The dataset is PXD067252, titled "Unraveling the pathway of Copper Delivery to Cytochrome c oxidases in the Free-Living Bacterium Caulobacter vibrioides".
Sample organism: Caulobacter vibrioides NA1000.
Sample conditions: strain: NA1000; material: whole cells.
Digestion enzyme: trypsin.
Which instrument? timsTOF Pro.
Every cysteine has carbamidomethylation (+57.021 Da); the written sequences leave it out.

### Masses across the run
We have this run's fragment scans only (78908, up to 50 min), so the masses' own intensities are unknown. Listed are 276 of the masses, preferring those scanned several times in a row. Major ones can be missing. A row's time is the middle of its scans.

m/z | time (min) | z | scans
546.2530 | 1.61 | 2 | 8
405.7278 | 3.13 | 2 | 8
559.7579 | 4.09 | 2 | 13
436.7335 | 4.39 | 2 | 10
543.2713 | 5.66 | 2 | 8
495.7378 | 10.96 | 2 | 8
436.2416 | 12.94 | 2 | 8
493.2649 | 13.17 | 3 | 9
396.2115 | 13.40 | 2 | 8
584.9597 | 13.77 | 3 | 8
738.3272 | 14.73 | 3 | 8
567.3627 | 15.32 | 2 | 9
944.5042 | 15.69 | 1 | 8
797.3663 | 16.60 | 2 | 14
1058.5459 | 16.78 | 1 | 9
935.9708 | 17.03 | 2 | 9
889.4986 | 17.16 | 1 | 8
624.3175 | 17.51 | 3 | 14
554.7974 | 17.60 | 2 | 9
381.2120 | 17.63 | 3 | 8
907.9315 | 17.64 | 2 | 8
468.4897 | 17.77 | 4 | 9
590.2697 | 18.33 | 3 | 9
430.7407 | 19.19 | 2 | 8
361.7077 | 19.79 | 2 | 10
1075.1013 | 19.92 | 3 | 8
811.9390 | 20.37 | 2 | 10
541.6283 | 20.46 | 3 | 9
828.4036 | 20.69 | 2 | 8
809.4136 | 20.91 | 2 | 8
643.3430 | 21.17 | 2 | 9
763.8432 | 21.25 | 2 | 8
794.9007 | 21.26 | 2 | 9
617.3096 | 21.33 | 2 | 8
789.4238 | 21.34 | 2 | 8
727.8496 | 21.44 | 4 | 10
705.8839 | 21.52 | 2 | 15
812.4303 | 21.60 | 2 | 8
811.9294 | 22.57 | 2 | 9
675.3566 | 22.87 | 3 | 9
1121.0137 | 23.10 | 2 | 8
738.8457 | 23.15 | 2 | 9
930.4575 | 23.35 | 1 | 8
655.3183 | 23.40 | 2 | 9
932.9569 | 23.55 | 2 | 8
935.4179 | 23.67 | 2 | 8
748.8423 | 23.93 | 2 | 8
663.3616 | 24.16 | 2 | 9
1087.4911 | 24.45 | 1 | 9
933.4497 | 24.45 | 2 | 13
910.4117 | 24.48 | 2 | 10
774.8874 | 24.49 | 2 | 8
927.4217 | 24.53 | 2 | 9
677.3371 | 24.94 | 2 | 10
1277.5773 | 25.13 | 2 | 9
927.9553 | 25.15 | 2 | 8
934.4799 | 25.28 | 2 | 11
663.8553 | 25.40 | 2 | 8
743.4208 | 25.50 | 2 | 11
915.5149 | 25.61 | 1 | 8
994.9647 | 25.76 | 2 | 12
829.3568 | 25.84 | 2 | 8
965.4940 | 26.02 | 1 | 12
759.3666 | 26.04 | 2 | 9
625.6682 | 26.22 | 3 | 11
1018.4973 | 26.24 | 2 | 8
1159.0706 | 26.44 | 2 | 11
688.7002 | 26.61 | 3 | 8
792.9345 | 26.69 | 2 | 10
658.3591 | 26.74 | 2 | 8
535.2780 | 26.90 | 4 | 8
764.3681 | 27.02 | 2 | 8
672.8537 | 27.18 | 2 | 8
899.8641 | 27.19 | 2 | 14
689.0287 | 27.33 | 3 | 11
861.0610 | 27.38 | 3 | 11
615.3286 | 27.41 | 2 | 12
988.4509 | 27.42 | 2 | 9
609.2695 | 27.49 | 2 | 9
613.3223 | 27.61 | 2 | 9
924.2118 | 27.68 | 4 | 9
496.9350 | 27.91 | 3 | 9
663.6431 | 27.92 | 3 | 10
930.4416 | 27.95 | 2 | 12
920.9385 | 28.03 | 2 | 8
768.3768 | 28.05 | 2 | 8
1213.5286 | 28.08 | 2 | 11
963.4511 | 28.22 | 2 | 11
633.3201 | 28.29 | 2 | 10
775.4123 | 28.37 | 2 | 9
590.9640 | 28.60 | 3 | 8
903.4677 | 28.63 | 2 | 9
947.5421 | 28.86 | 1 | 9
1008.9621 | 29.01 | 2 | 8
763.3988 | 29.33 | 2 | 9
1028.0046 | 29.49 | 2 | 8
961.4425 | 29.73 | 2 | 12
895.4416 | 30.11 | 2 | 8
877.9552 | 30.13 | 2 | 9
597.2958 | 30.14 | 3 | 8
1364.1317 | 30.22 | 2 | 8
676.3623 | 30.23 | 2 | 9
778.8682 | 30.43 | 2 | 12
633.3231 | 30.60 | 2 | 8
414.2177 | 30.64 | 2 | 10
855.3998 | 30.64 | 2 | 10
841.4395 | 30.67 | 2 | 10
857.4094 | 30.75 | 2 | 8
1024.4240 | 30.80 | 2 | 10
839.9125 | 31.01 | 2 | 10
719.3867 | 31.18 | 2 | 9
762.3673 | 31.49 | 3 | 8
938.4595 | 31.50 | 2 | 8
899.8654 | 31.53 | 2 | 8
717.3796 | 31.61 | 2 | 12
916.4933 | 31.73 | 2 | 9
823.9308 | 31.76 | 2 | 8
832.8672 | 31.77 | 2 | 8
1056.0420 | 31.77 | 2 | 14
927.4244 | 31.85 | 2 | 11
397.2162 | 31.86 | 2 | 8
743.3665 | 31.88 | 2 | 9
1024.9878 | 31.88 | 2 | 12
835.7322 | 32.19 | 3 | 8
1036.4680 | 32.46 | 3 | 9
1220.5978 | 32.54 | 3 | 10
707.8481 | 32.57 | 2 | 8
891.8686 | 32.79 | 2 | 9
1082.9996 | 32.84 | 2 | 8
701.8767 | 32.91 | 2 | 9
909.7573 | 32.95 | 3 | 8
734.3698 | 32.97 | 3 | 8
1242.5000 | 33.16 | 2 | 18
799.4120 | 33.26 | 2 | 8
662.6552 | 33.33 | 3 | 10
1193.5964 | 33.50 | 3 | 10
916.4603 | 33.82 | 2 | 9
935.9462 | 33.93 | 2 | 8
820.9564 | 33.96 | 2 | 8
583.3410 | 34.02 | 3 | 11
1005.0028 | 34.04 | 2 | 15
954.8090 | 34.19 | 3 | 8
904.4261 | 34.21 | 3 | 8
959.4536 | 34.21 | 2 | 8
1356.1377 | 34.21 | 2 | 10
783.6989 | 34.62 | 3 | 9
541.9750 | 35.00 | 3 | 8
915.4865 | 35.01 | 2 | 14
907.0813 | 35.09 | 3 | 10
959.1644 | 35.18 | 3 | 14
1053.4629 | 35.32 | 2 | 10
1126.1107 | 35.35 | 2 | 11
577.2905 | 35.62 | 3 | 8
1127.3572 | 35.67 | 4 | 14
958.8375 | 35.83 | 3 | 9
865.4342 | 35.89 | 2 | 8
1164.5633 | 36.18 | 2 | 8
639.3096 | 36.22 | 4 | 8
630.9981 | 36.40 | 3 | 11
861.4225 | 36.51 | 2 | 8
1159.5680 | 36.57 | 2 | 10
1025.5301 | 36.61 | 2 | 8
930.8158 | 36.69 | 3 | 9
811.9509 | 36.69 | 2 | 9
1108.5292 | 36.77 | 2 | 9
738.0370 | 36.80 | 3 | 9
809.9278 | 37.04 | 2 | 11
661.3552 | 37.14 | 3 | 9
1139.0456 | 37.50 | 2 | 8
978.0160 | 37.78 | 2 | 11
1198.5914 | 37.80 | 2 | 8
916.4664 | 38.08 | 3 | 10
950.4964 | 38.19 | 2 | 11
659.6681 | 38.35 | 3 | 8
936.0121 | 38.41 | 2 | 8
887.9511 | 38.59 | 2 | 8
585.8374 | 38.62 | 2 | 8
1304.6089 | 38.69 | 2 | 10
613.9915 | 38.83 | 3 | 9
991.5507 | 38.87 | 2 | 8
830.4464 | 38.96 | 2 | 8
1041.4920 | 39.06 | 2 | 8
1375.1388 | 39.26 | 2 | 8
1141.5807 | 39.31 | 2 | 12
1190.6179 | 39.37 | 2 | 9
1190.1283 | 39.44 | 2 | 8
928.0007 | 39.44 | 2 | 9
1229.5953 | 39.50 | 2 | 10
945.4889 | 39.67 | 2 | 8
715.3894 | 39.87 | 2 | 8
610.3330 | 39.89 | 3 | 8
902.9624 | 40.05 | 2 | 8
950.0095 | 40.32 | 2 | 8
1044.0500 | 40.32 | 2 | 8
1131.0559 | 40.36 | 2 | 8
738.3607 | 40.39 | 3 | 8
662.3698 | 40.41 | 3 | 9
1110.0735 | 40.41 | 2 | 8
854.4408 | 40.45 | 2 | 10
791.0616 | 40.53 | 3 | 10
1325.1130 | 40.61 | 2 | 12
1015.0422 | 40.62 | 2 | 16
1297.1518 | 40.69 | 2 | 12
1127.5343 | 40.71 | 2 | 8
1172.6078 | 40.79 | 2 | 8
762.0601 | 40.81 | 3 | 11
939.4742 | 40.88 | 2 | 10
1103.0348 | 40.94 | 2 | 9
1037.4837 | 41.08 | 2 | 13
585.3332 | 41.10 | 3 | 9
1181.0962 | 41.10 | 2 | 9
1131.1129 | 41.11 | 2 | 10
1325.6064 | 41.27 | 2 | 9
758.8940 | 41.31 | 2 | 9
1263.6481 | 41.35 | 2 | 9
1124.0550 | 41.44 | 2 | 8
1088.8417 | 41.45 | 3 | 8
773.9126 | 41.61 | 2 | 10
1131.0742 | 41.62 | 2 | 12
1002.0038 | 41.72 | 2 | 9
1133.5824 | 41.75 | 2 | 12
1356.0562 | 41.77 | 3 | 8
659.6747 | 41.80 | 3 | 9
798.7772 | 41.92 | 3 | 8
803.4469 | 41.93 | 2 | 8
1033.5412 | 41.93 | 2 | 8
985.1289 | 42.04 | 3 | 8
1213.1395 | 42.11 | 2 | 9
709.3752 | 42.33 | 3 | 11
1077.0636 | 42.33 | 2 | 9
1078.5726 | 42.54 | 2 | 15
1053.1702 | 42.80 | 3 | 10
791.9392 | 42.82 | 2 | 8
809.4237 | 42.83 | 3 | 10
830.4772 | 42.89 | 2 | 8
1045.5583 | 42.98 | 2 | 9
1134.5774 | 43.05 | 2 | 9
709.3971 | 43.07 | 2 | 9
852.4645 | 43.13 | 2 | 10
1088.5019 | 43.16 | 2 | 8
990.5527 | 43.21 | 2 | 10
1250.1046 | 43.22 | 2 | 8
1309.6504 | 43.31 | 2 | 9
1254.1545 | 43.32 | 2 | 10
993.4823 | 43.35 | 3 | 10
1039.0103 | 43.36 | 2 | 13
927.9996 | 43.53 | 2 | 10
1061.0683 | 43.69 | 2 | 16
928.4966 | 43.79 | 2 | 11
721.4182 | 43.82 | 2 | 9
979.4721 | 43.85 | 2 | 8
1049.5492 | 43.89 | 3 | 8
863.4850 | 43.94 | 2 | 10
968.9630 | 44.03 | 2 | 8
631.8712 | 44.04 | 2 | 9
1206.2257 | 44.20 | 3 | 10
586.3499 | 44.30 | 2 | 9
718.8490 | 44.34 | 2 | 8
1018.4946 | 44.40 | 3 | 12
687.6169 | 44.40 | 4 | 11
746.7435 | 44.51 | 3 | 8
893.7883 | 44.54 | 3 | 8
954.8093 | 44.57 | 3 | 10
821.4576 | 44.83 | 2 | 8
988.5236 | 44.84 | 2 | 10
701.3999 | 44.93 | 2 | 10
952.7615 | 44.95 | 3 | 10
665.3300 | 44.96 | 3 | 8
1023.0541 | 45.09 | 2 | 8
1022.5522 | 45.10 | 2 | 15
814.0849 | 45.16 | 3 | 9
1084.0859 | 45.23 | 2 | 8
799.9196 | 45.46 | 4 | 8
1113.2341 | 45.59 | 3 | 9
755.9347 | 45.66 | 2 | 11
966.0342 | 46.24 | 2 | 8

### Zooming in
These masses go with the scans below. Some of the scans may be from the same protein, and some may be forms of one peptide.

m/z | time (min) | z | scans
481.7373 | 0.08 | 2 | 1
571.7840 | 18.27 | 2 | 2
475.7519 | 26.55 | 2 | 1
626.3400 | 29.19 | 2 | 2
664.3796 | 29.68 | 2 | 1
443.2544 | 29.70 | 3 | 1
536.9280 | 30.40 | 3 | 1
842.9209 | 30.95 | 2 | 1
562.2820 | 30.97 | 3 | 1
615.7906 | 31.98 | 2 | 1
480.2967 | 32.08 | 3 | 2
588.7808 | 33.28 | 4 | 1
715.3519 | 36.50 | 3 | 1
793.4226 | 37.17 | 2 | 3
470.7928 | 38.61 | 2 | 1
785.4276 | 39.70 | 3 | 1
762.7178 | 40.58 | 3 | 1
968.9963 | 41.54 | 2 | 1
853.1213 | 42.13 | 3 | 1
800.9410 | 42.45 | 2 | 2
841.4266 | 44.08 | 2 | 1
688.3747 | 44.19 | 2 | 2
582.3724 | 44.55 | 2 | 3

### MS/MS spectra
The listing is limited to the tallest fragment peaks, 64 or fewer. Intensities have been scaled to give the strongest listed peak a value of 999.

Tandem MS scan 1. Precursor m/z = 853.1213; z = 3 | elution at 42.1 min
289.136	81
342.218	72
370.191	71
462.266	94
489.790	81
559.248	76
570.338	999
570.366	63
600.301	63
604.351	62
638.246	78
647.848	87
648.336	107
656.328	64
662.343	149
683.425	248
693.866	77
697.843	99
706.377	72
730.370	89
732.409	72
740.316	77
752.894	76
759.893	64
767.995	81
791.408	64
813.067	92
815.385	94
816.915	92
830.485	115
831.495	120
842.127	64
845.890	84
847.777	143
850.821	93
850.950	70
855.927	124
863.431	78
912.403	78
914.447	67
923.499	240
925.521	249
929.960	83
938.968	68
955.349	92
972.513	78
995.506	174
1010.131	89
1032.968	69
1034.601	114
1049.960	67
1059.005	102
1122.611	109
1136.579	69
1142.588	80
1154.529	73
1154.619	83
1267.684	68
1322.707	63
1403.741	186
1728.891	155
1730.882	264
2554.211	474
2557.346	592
Peak labels:
y6	570.34
y7 +I	683.43
y7 2+	342.22
y8 +F	830.49
y10 +GF	1034.60
y14	1403.74
y15 2+ +D	759.89
y16 2+ +N	816.92
b5	600.30
b10	1154.62
b12 +PA	1322.71
y14-NH3 2+	693.87
b10-H2O	1136.58
b16-NH3 2+	855.93
p	2557.35
y8 isotope	831.50
Hits:
1. IDKENILVNDPANSGFFIPVGAAR, 0.90

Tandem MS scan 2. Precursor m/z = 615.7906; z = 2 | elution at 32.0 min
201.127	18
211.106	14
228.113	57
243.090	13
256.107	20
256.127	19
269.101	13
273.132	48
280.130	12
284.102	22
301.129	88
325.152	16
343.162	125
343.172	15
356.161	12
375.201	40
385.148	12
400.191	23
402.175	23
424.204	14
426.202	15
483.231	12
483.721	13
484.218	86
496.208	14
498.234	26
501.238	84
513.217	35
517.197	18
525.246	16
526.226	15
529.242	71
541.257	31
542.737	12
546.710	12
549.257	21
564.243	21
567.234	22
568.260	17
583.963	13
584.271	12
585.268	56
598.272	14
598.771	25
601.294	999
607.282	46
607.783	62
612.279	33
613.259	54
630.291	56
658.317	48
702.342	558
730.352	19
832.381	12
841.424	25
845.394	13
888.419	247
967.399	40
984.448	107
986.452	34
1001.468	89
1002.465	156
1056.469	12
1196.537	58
Peak labels:
y3 +AER	375.20
y5 +PE	601.29
y6 +T	702.34
y7 +W	888.42
y8 +N	1002.47
b3 +DLN	343.16
b4 +W	529.24
b5 +T	630.29
b9	1056.47
y5-NH3	584.27
y8-H2O	984.45
b2-H2O	211.11
b3-H2O	325.15
b5-H2O	612.28
b5-NH3	613.26
a2	201.13
p-NH3 2+	607.28
NW internal	301.13
NWT internal	402.18
p-NH3 2+ isotope	607.78
Hits:
1. DLNWTPEAER, 0.99

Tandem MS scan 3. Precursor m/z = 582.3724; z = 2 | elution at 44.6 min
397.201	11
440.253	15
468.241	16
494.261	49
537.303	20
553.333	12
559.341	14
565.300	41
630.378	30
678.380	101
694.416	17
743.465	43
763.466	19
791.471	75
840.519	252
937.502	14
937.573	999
Peak labels:
y5	559.34
y6 +A	630.38
y7 +I	743.47
y8 +P	840.52
y9 +P	937.57
b8	791.47
a8	763.47
PIADA internal	468.24
PPIAD internal	494.26
PPIADA internal	565.30
Hits:
1. LLPPIADALIK, 0.99

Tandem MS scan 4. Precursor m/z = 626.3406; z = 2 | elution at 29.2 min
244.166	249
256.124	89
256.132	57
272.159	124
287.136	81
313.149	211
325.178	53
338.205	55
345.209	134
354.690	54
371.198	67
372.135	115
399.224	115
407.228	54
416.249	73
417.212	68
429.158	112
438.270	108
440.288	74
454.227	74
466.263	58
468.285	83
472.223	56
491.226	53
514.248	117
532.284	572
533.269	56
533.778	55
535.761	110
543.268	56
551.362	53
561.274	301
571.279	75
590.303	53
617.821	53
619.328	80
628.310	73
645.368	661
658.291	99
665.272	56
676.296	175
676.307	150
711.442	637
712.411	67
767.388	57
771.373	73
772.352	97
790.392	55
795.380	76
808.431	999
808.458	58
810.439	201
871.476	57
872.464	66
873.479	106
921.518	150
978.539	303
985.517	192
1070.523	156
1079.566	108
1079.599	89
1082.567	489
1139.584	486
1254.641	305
Peak labels:
y5	532.28
y6 +L	645.37
y7 +Y	808.43
y8 +I	921.52
y9 +G	978.54
b3-H2O	256.13
b4-H2O	313.15
p-NH3 2+	617.82
TGI internal	272.16
TNA internal	287.14
Hits:
1. TATGIYLTNAAR, 0.99

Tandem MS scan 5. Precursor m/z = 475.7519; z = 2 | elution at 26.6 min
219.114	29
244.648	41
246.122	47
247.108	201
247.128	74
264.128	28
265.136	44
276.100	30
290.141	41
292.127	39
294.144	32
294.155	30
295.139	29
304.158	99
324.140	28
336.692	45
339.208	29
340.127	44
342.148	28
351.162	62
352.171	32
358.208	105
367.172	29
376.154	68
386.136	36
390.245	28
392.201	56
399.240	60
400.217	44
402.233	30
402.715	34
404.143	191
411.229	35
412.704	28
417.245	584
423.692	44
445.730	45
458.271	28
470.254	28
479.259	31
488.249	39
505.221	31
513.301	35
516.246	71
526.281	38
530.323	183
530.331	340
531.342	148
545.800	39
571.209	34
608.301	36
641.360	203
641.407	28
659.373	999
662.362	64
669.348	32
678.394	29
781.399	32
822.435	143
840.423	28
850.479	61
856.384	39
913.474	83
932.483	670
Peak labels:
y2 +ER	304.16
y3 +I	417.25
y4 +L	530.33
y5 +E	659.37
y6 +Y	822.44
b2 +QY	292.13
y3-H2O	399.24
y3-NH3	400.22
y4-NH3	513.30
y5-H2O	641.36
y6-H2O 2+	402.72
b3-NH3	404.14
b4-H2O	516.25
Hits:
1. QYELIER, 0.99

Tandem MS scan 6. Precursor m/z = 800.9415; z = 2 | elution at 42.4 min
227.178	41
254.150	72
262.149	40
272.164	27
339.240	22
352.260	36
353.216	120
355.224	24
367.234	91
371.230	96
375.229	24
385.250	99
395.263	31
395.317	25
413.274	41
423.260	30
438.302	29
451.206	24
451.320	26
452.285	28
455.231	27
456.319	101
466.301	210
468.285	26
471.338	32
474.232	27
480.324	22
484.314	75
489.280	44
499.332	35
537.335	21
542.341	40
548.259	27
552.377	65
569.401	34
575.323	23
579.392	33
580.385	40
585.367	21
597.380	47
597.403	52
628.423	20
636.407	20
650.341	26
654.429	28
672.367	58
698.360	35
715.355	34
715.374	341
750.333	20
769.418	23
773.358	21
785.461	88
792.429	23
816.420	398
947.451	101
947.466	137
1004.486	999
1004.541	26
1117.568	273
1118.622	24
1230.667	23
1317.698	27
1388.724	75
Peak labels:
y2 +SR	262.15
y4 +NL	489.28
y6 +PE	715.37
y7 +T	816.42
y8 +M	947.47
y8 2+	474.23
y9 +G	1004.49
y10 +L	1117.57
y11 +L	1230.67
y12 +S	1317.70
y13 +A	1388.72
b4	371.23
b5 +L	484.31
b6 +L	597.40
b7 +G	654.43
b8 +M	785.46
y12-H2O 2+	650.34
b4-H2O	353.22
b5-H2O	466.30
b6-H2O	579.39
b7-H2O	636.41
a5	456.32
a6	569.40
p-NH3 2+	792.43
LL internal	227.18
Hits:
1. VLASLLGMTPENLSR, 0.99

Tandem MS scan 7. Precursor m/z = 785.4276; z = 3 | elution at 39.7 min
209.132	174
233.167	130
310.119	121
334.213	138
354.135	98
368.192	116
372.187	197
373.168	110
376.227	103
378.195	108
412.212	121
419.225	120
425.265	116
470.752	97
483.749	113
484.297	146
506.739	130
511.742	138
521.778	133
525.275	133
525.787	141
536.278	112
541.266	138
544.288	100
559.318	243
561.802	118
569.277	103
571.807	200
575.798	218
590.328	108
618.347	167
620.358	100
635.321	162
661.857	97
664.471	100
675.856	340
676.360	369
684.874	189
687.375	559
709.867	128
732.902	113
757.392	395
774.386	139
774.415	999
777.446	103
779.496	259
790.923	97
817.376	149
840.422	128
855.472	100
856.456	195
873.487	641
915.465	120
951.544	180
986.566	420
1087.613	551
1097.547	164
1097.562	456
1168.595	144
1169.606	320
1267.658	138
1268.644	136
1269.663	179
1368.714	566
Peak labels:
y5	559.32
y6 +Q	687.38
y7 +S	774.42
y8 +V	873.49
y9 +L	986.57
y10 +T	1087.61
b7	855.47
b10 +QGG	1097.56
b11 +A	1168.60
b12 +V	1267.66
b13 +T	1368.71
b15 2+ +LV	790.92
y7-NH3	757.39
y8-NH3	856.46
y12-H2O 2+	620.36
b7-H2O 2+	419.23
b8-NH3 2+	483.75
b11-H2O 2+	575.80
b13-H2O 2+	675.86
b14-NH3 2+	732.90
b13-H2O 2+ isotope	676.36
Hits:
1. LDVLREEQGGAVTLVSQEIAAR, 0.90

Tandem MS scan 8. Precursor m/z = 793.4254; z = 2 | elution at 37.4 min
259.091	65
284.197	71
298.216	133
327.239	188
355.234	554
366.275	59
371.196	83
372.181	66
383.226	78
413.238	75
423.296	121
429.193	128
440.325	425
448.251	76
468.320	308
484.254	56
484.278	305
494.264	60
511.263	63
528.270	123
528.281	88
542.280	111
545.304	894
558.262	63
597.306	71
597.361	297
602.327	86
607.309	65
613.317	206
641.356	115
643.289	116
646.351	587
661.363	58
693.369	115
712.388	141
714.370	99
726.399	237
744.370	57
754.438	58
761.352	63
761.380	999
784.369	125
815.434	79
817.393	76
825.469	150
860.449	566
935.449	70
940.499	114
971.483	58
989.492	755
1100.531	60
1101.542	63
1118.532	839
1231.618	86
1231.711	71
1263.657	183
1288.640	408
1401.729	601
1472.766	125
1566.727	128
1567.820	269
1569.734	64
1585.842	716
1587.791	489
Peak labels:
y4	448.25
y5 +P	545.30
y6 +T	646.35
y7 +D	761.38
y8 +V	860.45
y9 +E	989.49
y10 +E	1118.53
y11 +L	1231.62
y12 +G	1288.64
y13 +I	1401.73
y14 +A	1472.77
b3 +LAI	298.22
b4 +G	355.23
b5 +L	468.32
b6 +E	597.36
b7 +E	726.40
b8 +V	825.47
b9 +D	940.50
y5-NH3	528.28
y9-H2O	971.48
y10-H2O	1100.53
y11-H2O 2+	607.31
a4	327.24
a5	440.33
p	1585.84
EE internal	259.09
IGL internal	284.20
IGLE internal	413.24
y10-H2O isotope	1101.54
Hits:
1. LAIGLEEVDTPATTR, 0.99

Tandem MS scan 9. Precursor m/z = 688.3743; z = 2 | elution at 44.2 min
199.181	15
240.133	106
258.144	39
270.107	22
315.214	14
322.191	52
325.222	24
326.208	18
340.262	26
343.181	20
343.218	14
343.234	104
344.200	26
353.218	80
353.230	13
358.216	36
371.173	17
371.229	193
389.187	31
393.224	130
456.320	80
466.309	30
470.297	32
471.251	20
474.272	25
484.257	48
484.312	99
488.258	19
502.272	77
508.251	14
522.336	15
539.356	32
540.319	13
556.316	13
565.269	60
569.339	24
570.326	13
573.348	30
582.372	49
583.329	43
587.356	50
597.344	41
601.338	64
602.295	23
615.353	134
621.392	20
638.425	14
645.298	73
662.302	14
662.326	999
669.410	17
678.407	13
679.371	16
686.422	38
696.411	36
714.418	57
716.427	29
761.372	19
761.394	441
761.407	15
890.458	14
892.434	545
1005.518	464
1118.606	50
Peak labels:
y2 +FR	322.19
y3 +A	393.22
y4 +D	508.25
y5 +G	565.27
y6 +P	662.33
y7 +V	761.39
y8 +M	892.43
y9 +L	1005.52
y10 +I	1118.61
b3 +GSL	258.14
b4 +I	371.23
b5 +L	484.31
b6 +M	615.35
b7 +V	714.42
y6-NH3	645.30
b3-H2O	240.13
b4-H2O	353.22
b6-H2O	597.34
b7-H2O	696.41
a4	343.23
a5	456.32
a6	587.36
a7	686.42
p-H2O 2+	679.37
PGD internal	270.11
LMV internal	344.20
ILM internal	358.22
Hits:
1. GSLILMVPGDAFR, 0.99

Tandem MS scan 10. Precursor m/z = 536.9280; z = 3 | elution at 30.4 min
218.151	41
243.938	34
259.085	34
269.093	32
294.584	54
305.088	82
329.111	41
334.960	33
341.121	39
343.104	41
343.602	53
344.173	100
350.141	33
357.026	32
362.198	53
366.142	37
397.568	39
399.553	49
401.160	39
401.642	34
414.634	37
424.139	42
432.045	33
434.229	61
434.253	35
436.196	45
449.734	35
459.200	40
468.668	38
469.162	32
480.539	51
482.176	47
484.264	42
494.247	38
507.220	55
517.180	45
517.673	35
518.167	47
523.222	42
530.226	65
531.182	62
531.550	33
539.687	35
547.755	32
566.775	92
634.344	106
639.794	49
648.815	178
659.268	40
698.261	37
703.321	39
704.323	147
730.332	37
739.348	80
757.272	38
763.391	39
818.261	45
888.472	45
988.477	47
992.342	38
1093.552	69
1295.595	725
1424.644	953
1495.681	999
Peak labels:
y6	888.47
y8 2+ +ED	566.78
y9 +Y	1295.60
y10 +E	1424.64
y11 +A	1495.68
y2-NH3	344.17
y9-NH3 2+	639.79
y10-NH3 2+	704.32
y11-H2O 2+	739.35
Hits:
1. LAEYEDREELWR, 0.90

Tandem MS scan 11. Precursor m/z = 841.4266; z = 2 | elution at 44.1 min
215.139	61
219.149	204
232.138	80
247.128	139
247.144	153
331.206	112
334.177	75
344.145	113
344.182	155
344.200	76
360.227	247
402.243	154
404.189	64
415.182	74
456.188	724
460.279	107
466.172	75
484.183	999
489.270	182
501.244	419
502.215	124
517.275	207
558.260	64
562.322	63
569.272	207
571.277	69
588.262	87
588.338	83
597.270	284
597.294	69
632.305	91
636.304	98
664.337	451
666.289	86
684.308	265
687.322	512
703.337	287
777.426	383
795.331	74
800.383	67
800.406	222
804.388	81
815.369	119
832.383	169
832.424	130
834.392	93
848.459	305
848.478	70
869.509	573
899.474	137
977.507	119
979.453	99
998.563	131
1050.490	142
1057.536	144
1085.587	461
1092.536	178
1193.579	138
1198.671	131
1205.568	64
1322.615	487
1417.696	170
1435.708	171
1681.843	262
Peak labels:
y2 +GR	232.14
y3 +V	331.21
y4 +A	402.24
y5 +D	517.28
y6 +F	664.34
y7 +L	777.43
y8 +A	848.46
y9 +E	977.51
y10 +D	1092.54
y11 +T	1193.58
y11 2+	597.29
y12 +E	1322.62
y13 +L	1435.71
b2 +FV	247.14
b3 +L	360.23
b4 +E	489.27
b7 +TDE	834.39
y13-H2O	1417.70
b6-H2O	687.32
a2	219.15
p-H2O 2+	832.42
p	1681.84
LET internal	344.18
Hits:
1. FVLETDEALFDAVGR, 0.99
Likely interfering peptide: AYVSNTGAATTWTAASAVLWPGDGR (3+, m/z 841.75): b3 334.18, y4 404.19, y5 501.24, y7 800.41, y8 899.47, y10 1057.54

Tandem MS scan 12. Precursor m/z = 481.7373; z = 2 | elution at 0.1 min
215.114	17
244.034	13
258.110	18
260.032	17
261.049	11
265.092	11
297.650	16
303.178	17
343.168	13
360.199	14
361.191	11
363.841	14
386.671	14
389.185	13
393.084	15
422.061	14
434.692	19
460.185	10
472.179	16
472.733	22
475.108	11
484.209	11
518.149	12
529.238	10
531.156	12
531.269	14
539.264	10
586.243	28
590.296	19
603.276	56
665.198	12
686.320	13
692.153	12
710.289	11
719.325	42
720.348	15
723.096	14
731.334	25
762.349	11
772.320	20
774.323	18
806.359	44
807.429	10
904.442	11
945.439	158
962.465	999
Peak labels:
y3 +QGR	360.20
y5 +TE	590.30
y6 +E	719.33
y7 +S	806.36
b5	603.28
b6 +Q	731.33
y2-NH3	215.11
y3-NH3	343.17
b5-NH3	586.24
p-H2O 2+	472.73
p	962.47
Hits:
1. RSETEQGR, 0.90

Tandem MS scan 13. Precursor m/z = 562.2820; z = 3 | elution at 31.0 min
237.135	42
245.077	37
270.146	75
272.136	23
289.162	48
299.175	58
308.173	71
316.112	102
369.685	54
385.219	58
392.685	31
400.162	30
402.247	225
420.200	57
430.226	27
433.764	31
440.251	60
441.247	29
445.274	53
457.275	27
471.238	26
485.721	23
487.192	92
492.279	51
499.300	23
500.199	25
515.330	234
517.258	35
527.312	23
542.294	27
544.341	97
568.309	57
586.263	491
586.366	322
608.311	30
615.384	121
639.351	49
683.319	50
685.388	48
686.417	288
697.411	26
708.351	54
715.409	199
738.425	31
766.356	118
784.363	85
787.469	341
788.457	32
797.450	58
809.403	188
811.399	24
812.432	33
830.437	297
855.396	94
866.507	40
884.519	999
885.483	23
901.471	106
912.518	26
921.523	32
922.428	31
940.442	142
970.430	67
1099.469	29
Peak labels:
y2 +NR	289.16
y3 +L	402.25
y4 +L	515.33
y5 +A	586.37
y6 +E	715.41
y7 +D	830.44
y8 +A	901.47
b2 +VH	237.14
b3 +A	308.17
b4 +Y	471.24
b5 +D	586.26
b6 +P	683.32
b7 +T	784.36
b7 2+	392.69
b8 +A	855.40
b9 +D	970.43
b9 2+	485.72
b10 +E	1099.47
y2-NH3	272.14
y3-NH3	385.22
y7-H2O	812.43
b7-H2O	766.36
DE internal	245.08
PTA internal	270.15
ADE internal	316.11
HAYD internal	487.19
Hits:
1. VHAYDPTADEALLNR, 0.99

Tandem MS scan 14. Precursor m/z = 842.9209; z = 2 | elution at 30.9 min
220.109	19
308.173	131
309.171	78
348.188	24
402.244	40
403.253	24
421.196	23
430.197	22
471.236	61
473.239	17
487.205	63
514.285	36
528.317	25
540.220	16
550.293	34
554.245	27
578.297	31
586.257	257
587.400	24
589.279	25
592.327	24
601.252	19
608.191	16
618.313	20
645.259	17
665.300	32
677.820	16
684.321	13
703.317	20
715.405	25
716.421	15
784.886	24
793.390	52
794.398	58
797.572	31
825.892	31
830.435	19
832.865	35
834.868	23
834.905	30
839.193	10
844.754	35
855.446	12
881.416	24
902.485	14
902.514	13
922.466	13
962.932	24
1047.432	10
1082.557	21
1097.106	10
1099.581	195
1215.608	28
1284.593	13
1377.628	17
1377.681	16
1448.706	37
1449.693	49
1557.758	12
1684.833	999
The same neutral mass as scan 13, in a different charge state and at about the same time. Recurring here: that scan's b3, b4, b5, y3, y6 and y7.
Peak labels:
y3 +LNR	402.24
y6 +EAL	715.41
y7 +D	830.44
y10 +PTA	1099.58
y10 2+	550.29
y12 +YD	1377.68
y13 +A	1448.71
y14 2+ +H	793.39
b3 +VHA	308.17
b4 +Y	471.24
b5 +D	586.26
y10-NH3	1082.56
y14-NH3 2+	784.89
b6-H2O	665.30
p	1684.83
Hits:
1. VHAYDPTADEALLNR, 0.99

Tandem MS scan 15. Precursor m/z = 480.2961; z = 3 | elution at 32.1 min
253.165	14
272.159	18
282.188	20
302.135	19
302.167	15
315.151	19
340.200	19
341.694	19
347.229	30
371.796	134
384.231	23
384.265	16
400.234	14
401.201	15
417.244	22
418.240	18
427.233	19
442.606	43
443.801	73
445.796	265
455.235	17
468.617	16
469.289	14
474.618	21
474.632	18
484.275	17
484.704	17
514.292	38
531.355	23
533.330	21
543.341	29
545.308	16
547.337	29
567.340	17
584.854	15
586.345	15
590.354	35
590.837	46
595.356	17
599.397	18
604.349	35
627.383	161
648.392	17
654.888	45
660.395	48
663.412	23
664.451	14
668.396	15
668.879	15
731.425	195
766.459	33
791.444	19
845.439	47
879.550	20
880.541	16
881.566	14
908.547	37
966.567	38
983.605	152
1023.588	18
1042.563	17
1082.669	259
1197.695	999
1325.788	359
Peak labels:
y3 +LER	417.24
y5 +PI	627.38
y8 +SLR	983.61
y9 +V	1082.67
y10 +D	1197.70
y11 +K	1325.79
b5 2+	272.16
y6-NH3	766.46
y7-NH3	879.55
y8-NH3	966.57
y9-NH3 2+	533.33
y10-NH3 2+	590.84
y11-NH3 2+	654.89
p-NH3 3+	474.62
DVS internal	302.14
Hits:
1. LKDVSLRPILER, 0.99

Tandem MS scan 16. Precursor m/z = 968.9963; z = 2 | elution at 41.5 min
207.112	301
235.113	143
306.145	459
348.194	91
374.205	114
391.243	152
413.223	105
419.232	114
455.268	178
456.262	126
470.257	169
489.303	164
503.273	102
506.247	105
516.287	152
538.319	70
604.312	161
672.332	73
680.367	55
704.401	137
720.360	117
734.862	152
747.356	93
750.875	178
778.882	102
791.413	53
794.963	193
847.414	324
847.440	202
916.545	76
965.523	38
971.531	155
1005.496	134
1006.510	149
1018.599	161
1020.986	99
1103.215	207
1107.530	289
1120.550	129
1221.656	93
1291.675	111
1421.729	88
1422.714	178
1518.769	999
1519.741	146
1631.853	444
Peak labels:
y8	847.44
y10 +GT	1005.50
y14	1421.73
y15 +P	1518.77
y16 +L	1631.85
b2 +YA	235.11
b3 +A	306.15
b4 +L	419.23
b5 +P	516.29
b15	1519.74
y15-H2O 2+	750.88
a2	207.11
ALPM internal	413.22
Hits:
1. YAALPMALTGTLSNDTAAR, 0.90

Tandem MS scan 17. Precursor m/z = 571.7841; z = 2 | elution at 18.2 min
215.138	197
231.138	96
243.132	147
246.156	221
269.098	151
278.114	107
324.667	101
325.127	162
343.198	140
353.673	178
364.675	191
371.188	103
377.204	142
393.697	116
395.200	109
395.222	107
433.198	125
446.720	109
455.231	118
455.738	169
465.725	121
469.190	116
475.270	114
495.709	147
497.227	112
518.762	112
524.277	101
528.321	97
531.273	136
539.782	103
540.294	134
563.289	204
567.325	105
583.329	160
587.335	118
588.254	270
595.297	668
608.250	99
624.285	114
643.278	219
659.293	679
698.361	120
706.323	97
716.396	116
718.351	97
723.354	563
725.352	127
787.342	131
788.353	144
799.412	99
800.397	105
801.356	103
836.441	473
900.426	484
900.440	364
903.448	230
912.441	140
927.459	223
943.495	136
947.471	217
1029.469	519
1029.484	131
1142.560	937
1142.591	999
Peak labels:
y4	588.25
y5 +A	659.29
y6 +Q	787.34
y7 +L	900.44
y8 +E	1029.48
b2 +LE	243.13
y5-CH4SO	595.30
y6-CH4SO	723.35
y7-CH4SO	836.44
a2	215.14
p-CH4SO 2+	539.78
p	1142.56
Hits:
1. LELQAEHM[Oxidation]R, 0.90

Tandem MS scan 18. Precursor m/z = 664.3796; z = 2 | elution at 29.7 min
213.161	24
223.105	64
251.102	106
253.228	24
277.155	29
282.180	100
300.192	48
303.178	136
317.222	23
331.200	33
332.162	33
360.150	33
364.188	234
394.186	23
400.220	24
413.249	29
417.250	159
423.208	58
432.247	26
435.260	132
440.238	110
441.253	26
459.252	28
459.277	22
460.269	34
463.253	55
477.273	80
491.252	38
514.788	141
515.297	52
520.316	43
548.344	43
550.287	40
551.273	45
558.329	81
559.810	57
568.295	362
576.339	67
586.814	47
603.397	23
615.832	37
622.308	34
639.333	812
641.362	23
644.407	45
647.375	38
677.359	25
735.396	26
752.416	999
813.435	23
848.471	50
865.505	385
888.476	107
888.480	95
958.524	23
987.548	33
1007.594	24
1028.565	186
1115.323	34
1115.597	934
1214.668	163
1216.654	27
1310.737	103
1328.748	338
Peak labels:
y2 +QR	303.18
y3 +H	440.24
y4 +Q	568.30
y5 +A	639.33
y6 +L	752.42
y7 +L	865.51
y8 +Y	1028.57
y8 2+	514.79
y9 +S	1115.60
y10 +V	1214.67
b2 +LV	213.16
b3 +S	300.19
b4 +Y	463.25
b5 +L	576.34
y3-NH3	423.21
y4-H2O	550.29
y4-NH3	551.27
y5-NH3	622.31
y6-NH3	735.40
y7-NH3	848.47
b3-H2O	282.18
b5-H2O	558.33
a4	435.26
a5	548.34
SY internal	251.10
YL internal	277.16
SYL internal	364.19
QHQ internal	394.19
SYLL internal	477.27
Hits:
1. LVSYLLAQHQR, 0.99

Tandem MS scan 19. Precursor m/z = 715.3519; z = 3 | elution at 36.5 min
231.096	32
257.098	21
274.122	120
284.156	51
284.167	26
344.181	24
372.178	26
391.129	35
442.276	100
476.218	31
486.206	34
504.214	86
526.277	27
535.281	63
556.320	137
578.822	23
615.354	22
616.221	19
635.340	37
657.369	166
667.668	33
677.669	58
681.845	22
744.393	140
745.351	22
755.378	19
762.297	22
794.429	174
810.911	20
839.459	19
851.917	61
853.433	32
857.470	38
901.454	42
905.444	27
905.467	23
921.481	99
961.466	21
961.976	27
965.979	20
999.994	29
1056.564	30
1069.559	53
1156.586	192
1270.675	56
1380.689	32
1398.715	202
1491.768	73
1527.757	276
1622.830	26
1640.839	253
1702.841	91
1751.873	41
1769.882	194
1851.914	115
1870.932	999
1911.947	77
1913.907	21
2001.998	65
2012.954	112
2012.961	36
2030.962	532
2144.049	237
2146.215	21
Peak labels:
y4	442.28
y5 +N	556.32
y6 +T	657.37
y7 +H	794.43
y9 +FQ	1069.56
y9 2+	535.28
y10 +S	1156.59
y11 2+ +L	635.34
y12 +E	1398.72
y13 +E	1527.76
y14 +L	1640.84
y15 +E	1769.88
y16 +T	1870.93
y17 +C	2030.96
b2 +IC	274.12
b4 +TE	504.21
y8-NH3	905.47
y9-H2O 2+	526.28
y13-H2O 2+	755.38
y14-H2O	1622.83
y15-H2O	1751.87
y17-H2O	2012.95
b4-H2O	486.21
a4	476.22
p	2144.05
TE internal	231.10
TEL internal	344.18
ELE internal	372.18
CTE internal	391.13
Hits:
1. ICTELEELSFQHTNPVAR, 0.99

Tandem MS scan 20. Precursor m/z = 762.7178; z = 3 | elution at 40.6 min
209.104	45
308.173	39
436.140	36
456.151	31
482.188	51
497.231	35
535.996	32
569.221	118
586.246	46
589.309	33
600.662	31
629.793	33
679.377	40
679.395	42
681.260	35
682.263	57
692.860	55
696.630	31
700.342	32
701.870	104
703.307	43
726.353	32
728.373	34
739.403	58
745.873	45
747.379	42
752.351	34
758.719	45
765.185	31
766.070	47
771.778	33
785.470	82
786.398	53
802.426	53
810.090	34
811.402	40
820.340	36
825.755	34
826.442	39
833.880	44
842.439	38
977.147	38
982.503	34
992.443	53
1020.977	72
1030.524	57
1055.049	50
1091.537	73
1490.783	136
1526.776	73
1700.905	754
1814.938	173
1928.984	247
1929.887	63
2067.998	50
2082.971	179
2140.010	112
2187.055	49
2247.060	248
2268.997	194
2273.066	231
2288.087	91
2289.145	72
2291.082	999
Peak labels:
y13	1490.78
y13 2+	745.87
y14 2+ +I	802.43
y15 +P	1700.91
y16 +N	1814.94
y17 +N	1928.98
b5	586.25
b17	1929.89
b19 +PL	2140.01
y15-NH3 2+	842.44
b5-NH3	569.22
Hits:
1. DLENNPIGDFEFSRPTPPLK, 0.90

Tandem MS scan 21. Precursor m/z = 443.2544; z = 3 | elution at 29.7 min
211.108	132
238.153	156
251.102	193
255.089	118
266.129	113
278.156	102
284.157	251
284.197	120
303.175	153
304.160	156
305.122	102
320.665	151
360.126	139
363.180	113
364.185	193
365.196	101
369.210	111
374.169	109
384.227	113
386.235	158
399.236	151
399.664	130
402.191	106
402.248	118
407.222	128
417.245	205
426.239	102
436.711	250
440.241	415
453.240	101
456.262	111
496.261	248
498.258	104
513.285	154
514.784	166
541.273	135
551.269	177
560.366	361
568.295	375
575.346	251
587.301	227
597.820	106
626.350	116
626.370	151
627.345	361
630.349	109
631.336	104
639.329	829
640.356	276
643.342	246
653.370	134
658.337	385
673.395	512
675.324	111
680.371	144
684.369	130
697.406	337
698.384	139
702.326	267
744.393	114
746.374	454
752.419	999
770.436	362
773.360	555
The same neutral mass as scan 18, at another charge and at about the same time. Recurring here: scan 18's y2, y3, y4, y5, y6 and y8 2+.
Peak labels:
y2 +QR	303.18
y3 +H	440.24
y4 +Q	568.30
y5 +A	639.33
y6 +L	752.42
y8 2+ +YL	514.78
b9 2+	513.29
y4-NH3	551.27
SYL internal	364.19
Hits:
1. LVSYLLAQHQR, 0.99

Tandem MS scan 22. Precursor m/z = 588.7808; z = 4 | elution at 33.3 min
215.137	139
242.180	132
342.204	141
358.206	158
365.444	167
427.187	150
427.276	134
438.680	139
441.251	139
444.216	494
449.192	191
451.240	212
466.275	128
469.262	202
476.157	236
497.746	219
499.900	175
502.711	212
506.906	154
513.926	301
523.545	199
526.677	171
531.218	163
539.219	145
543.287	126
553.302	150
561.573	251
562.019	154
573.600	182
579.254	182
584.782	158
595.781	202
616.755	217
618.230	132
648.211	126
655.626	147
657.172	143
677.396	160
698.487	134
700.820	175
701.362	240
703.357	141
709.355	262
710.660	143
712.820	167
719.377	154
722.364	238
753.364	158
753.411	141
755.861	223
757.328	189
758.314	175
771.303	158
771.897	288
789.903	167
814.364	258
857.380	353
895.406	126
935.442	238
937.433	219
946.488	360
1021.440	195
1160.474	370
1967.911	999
Peak labels:
y4	444.22
y5 +V	543.29
y7 +SA	701.36
y13 2+	757.33
y15 2+ +SL	857.38
y17 2+ +GV	935.44
y4-NH3	427.19
b12-H2O 2+	553.30
Hits:
1. GGGLTPGVSLHFAHCCSAVPGDR, 0.90

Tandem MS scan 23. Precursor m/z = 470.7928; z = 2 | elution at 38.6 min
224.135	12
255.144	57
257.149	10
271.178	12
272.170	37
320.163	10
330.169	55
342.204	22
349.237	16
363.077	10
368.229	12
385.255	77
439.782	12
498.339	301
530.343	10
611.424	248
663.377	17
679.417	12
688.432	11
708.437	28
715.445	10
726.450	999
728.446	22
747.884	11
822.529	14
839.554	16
Peak labels:
y2 +PR	272.17
y3 +I	385.26
y4 +I	498.34
y5 +L	611.42
y6 +D	726.45
b3 +TID	330.17
y2-NH3	255.14
y3-NH3	368.23
y6-H2O	708.44
IDL internal	342.20
Hits:
1. TIDLIIPR, 0.99

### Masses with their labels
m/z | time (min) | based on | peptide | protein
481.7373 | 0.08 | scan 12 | RSETEQGR | Two-component response regulator (A0A0H3CD37)
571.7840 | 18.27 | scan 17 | LELQAEHM[Oxidation]R | spoT
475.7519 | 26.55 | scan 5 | QYELIER | spoT
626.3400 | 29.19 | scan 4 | TATGIYLTNAAR | Two-component response regulator (A0A0H3CD37)
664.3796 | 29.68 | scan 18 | LVSYLLAQHQR | ftrB
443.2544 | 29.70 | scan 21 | LVSYLLAQHQR | ftrB
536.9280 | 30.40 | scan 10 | LAEYEDREELWR | spoT
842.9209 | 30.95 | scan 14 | VHAYDPTADEALLNR | spoT
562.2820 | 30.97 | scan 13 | VHAYDPTADEALLNR | spoT
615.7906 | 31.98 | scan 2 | DLNWTPEAER | spoT
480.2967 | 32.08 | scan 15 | LKDVSLRPILER | spoT
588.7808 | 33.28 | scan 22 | GGGLTPGVSLHFAHCCSAVPGDR | spoT
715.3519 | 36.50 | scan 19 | ICTELEELSFQHTNPVAR | spoT
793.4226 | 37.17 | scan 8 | LAIGLEEVDTPATTR | Two-component response regulator (A0A0H3CD37)
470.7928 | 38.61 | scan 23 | TIDLIIPR | proA
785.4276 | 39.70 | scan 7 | LDVLREEQGGAVTLVSQEIAAR | spoT
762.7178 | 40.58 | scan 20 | DLENNPIGDFEFSRPTPPLK | Two-component response regulator (A0A0H3CD37)
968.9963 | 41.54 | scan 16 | YAALPMALTGTLSNDTAAR | ER-bound oxygenase mpaB/mpaB'/Rubber oxygenase catalytic domain-containing protein (A0A0H3C887)
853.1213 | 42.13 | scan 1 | IDKENILVNDPANSGFFIPVGAAR | TonB-dependent receptor (A0A0H3C7T0)
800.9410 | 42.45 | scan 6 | VLASLLGMTPENLSR | ftrB
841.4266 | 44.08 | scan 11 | FVLETDEALFDAVGR | spoT
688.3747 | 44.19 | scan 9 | GSLILMVPGDAFR | ftrB
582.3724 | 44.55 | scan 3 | LLPPIADALIK | proA

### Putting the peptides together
- Scans 2, 5, 7, 10, 11, 13, 14, 15, 17, 19 and 22: 10 peptides of GTP pyrophosphokinase rsh (spoT, A0A0H3C9W6). These scans cover residues 23-44, 125-133, 198-215, 222-243, 527-553, 596-618 and 640-661 of its 742 residues.
- Scans 3 and 23: 2 peptides of Gamma-glutamyl phosphate reductase (proA, Q9A2X6). These scans cover residues 193-200 and 269-279 of its 413 residues.
- Scans 4, 8, 12 and 20: 4 peptides of Two-component response regulator (CCNA_02783, A0A0H3CD37). These scans cover residues 192-218, 247-266 and 421-428 of its 508 residues.
- Scans 6, 9, 18 and 21: 3 peptides of CRP-family transcription regulator FtrB (ftrB, A0A0H3C866). These scans cover residues 103-115, 155-165 and 180-194 of its 255 residues.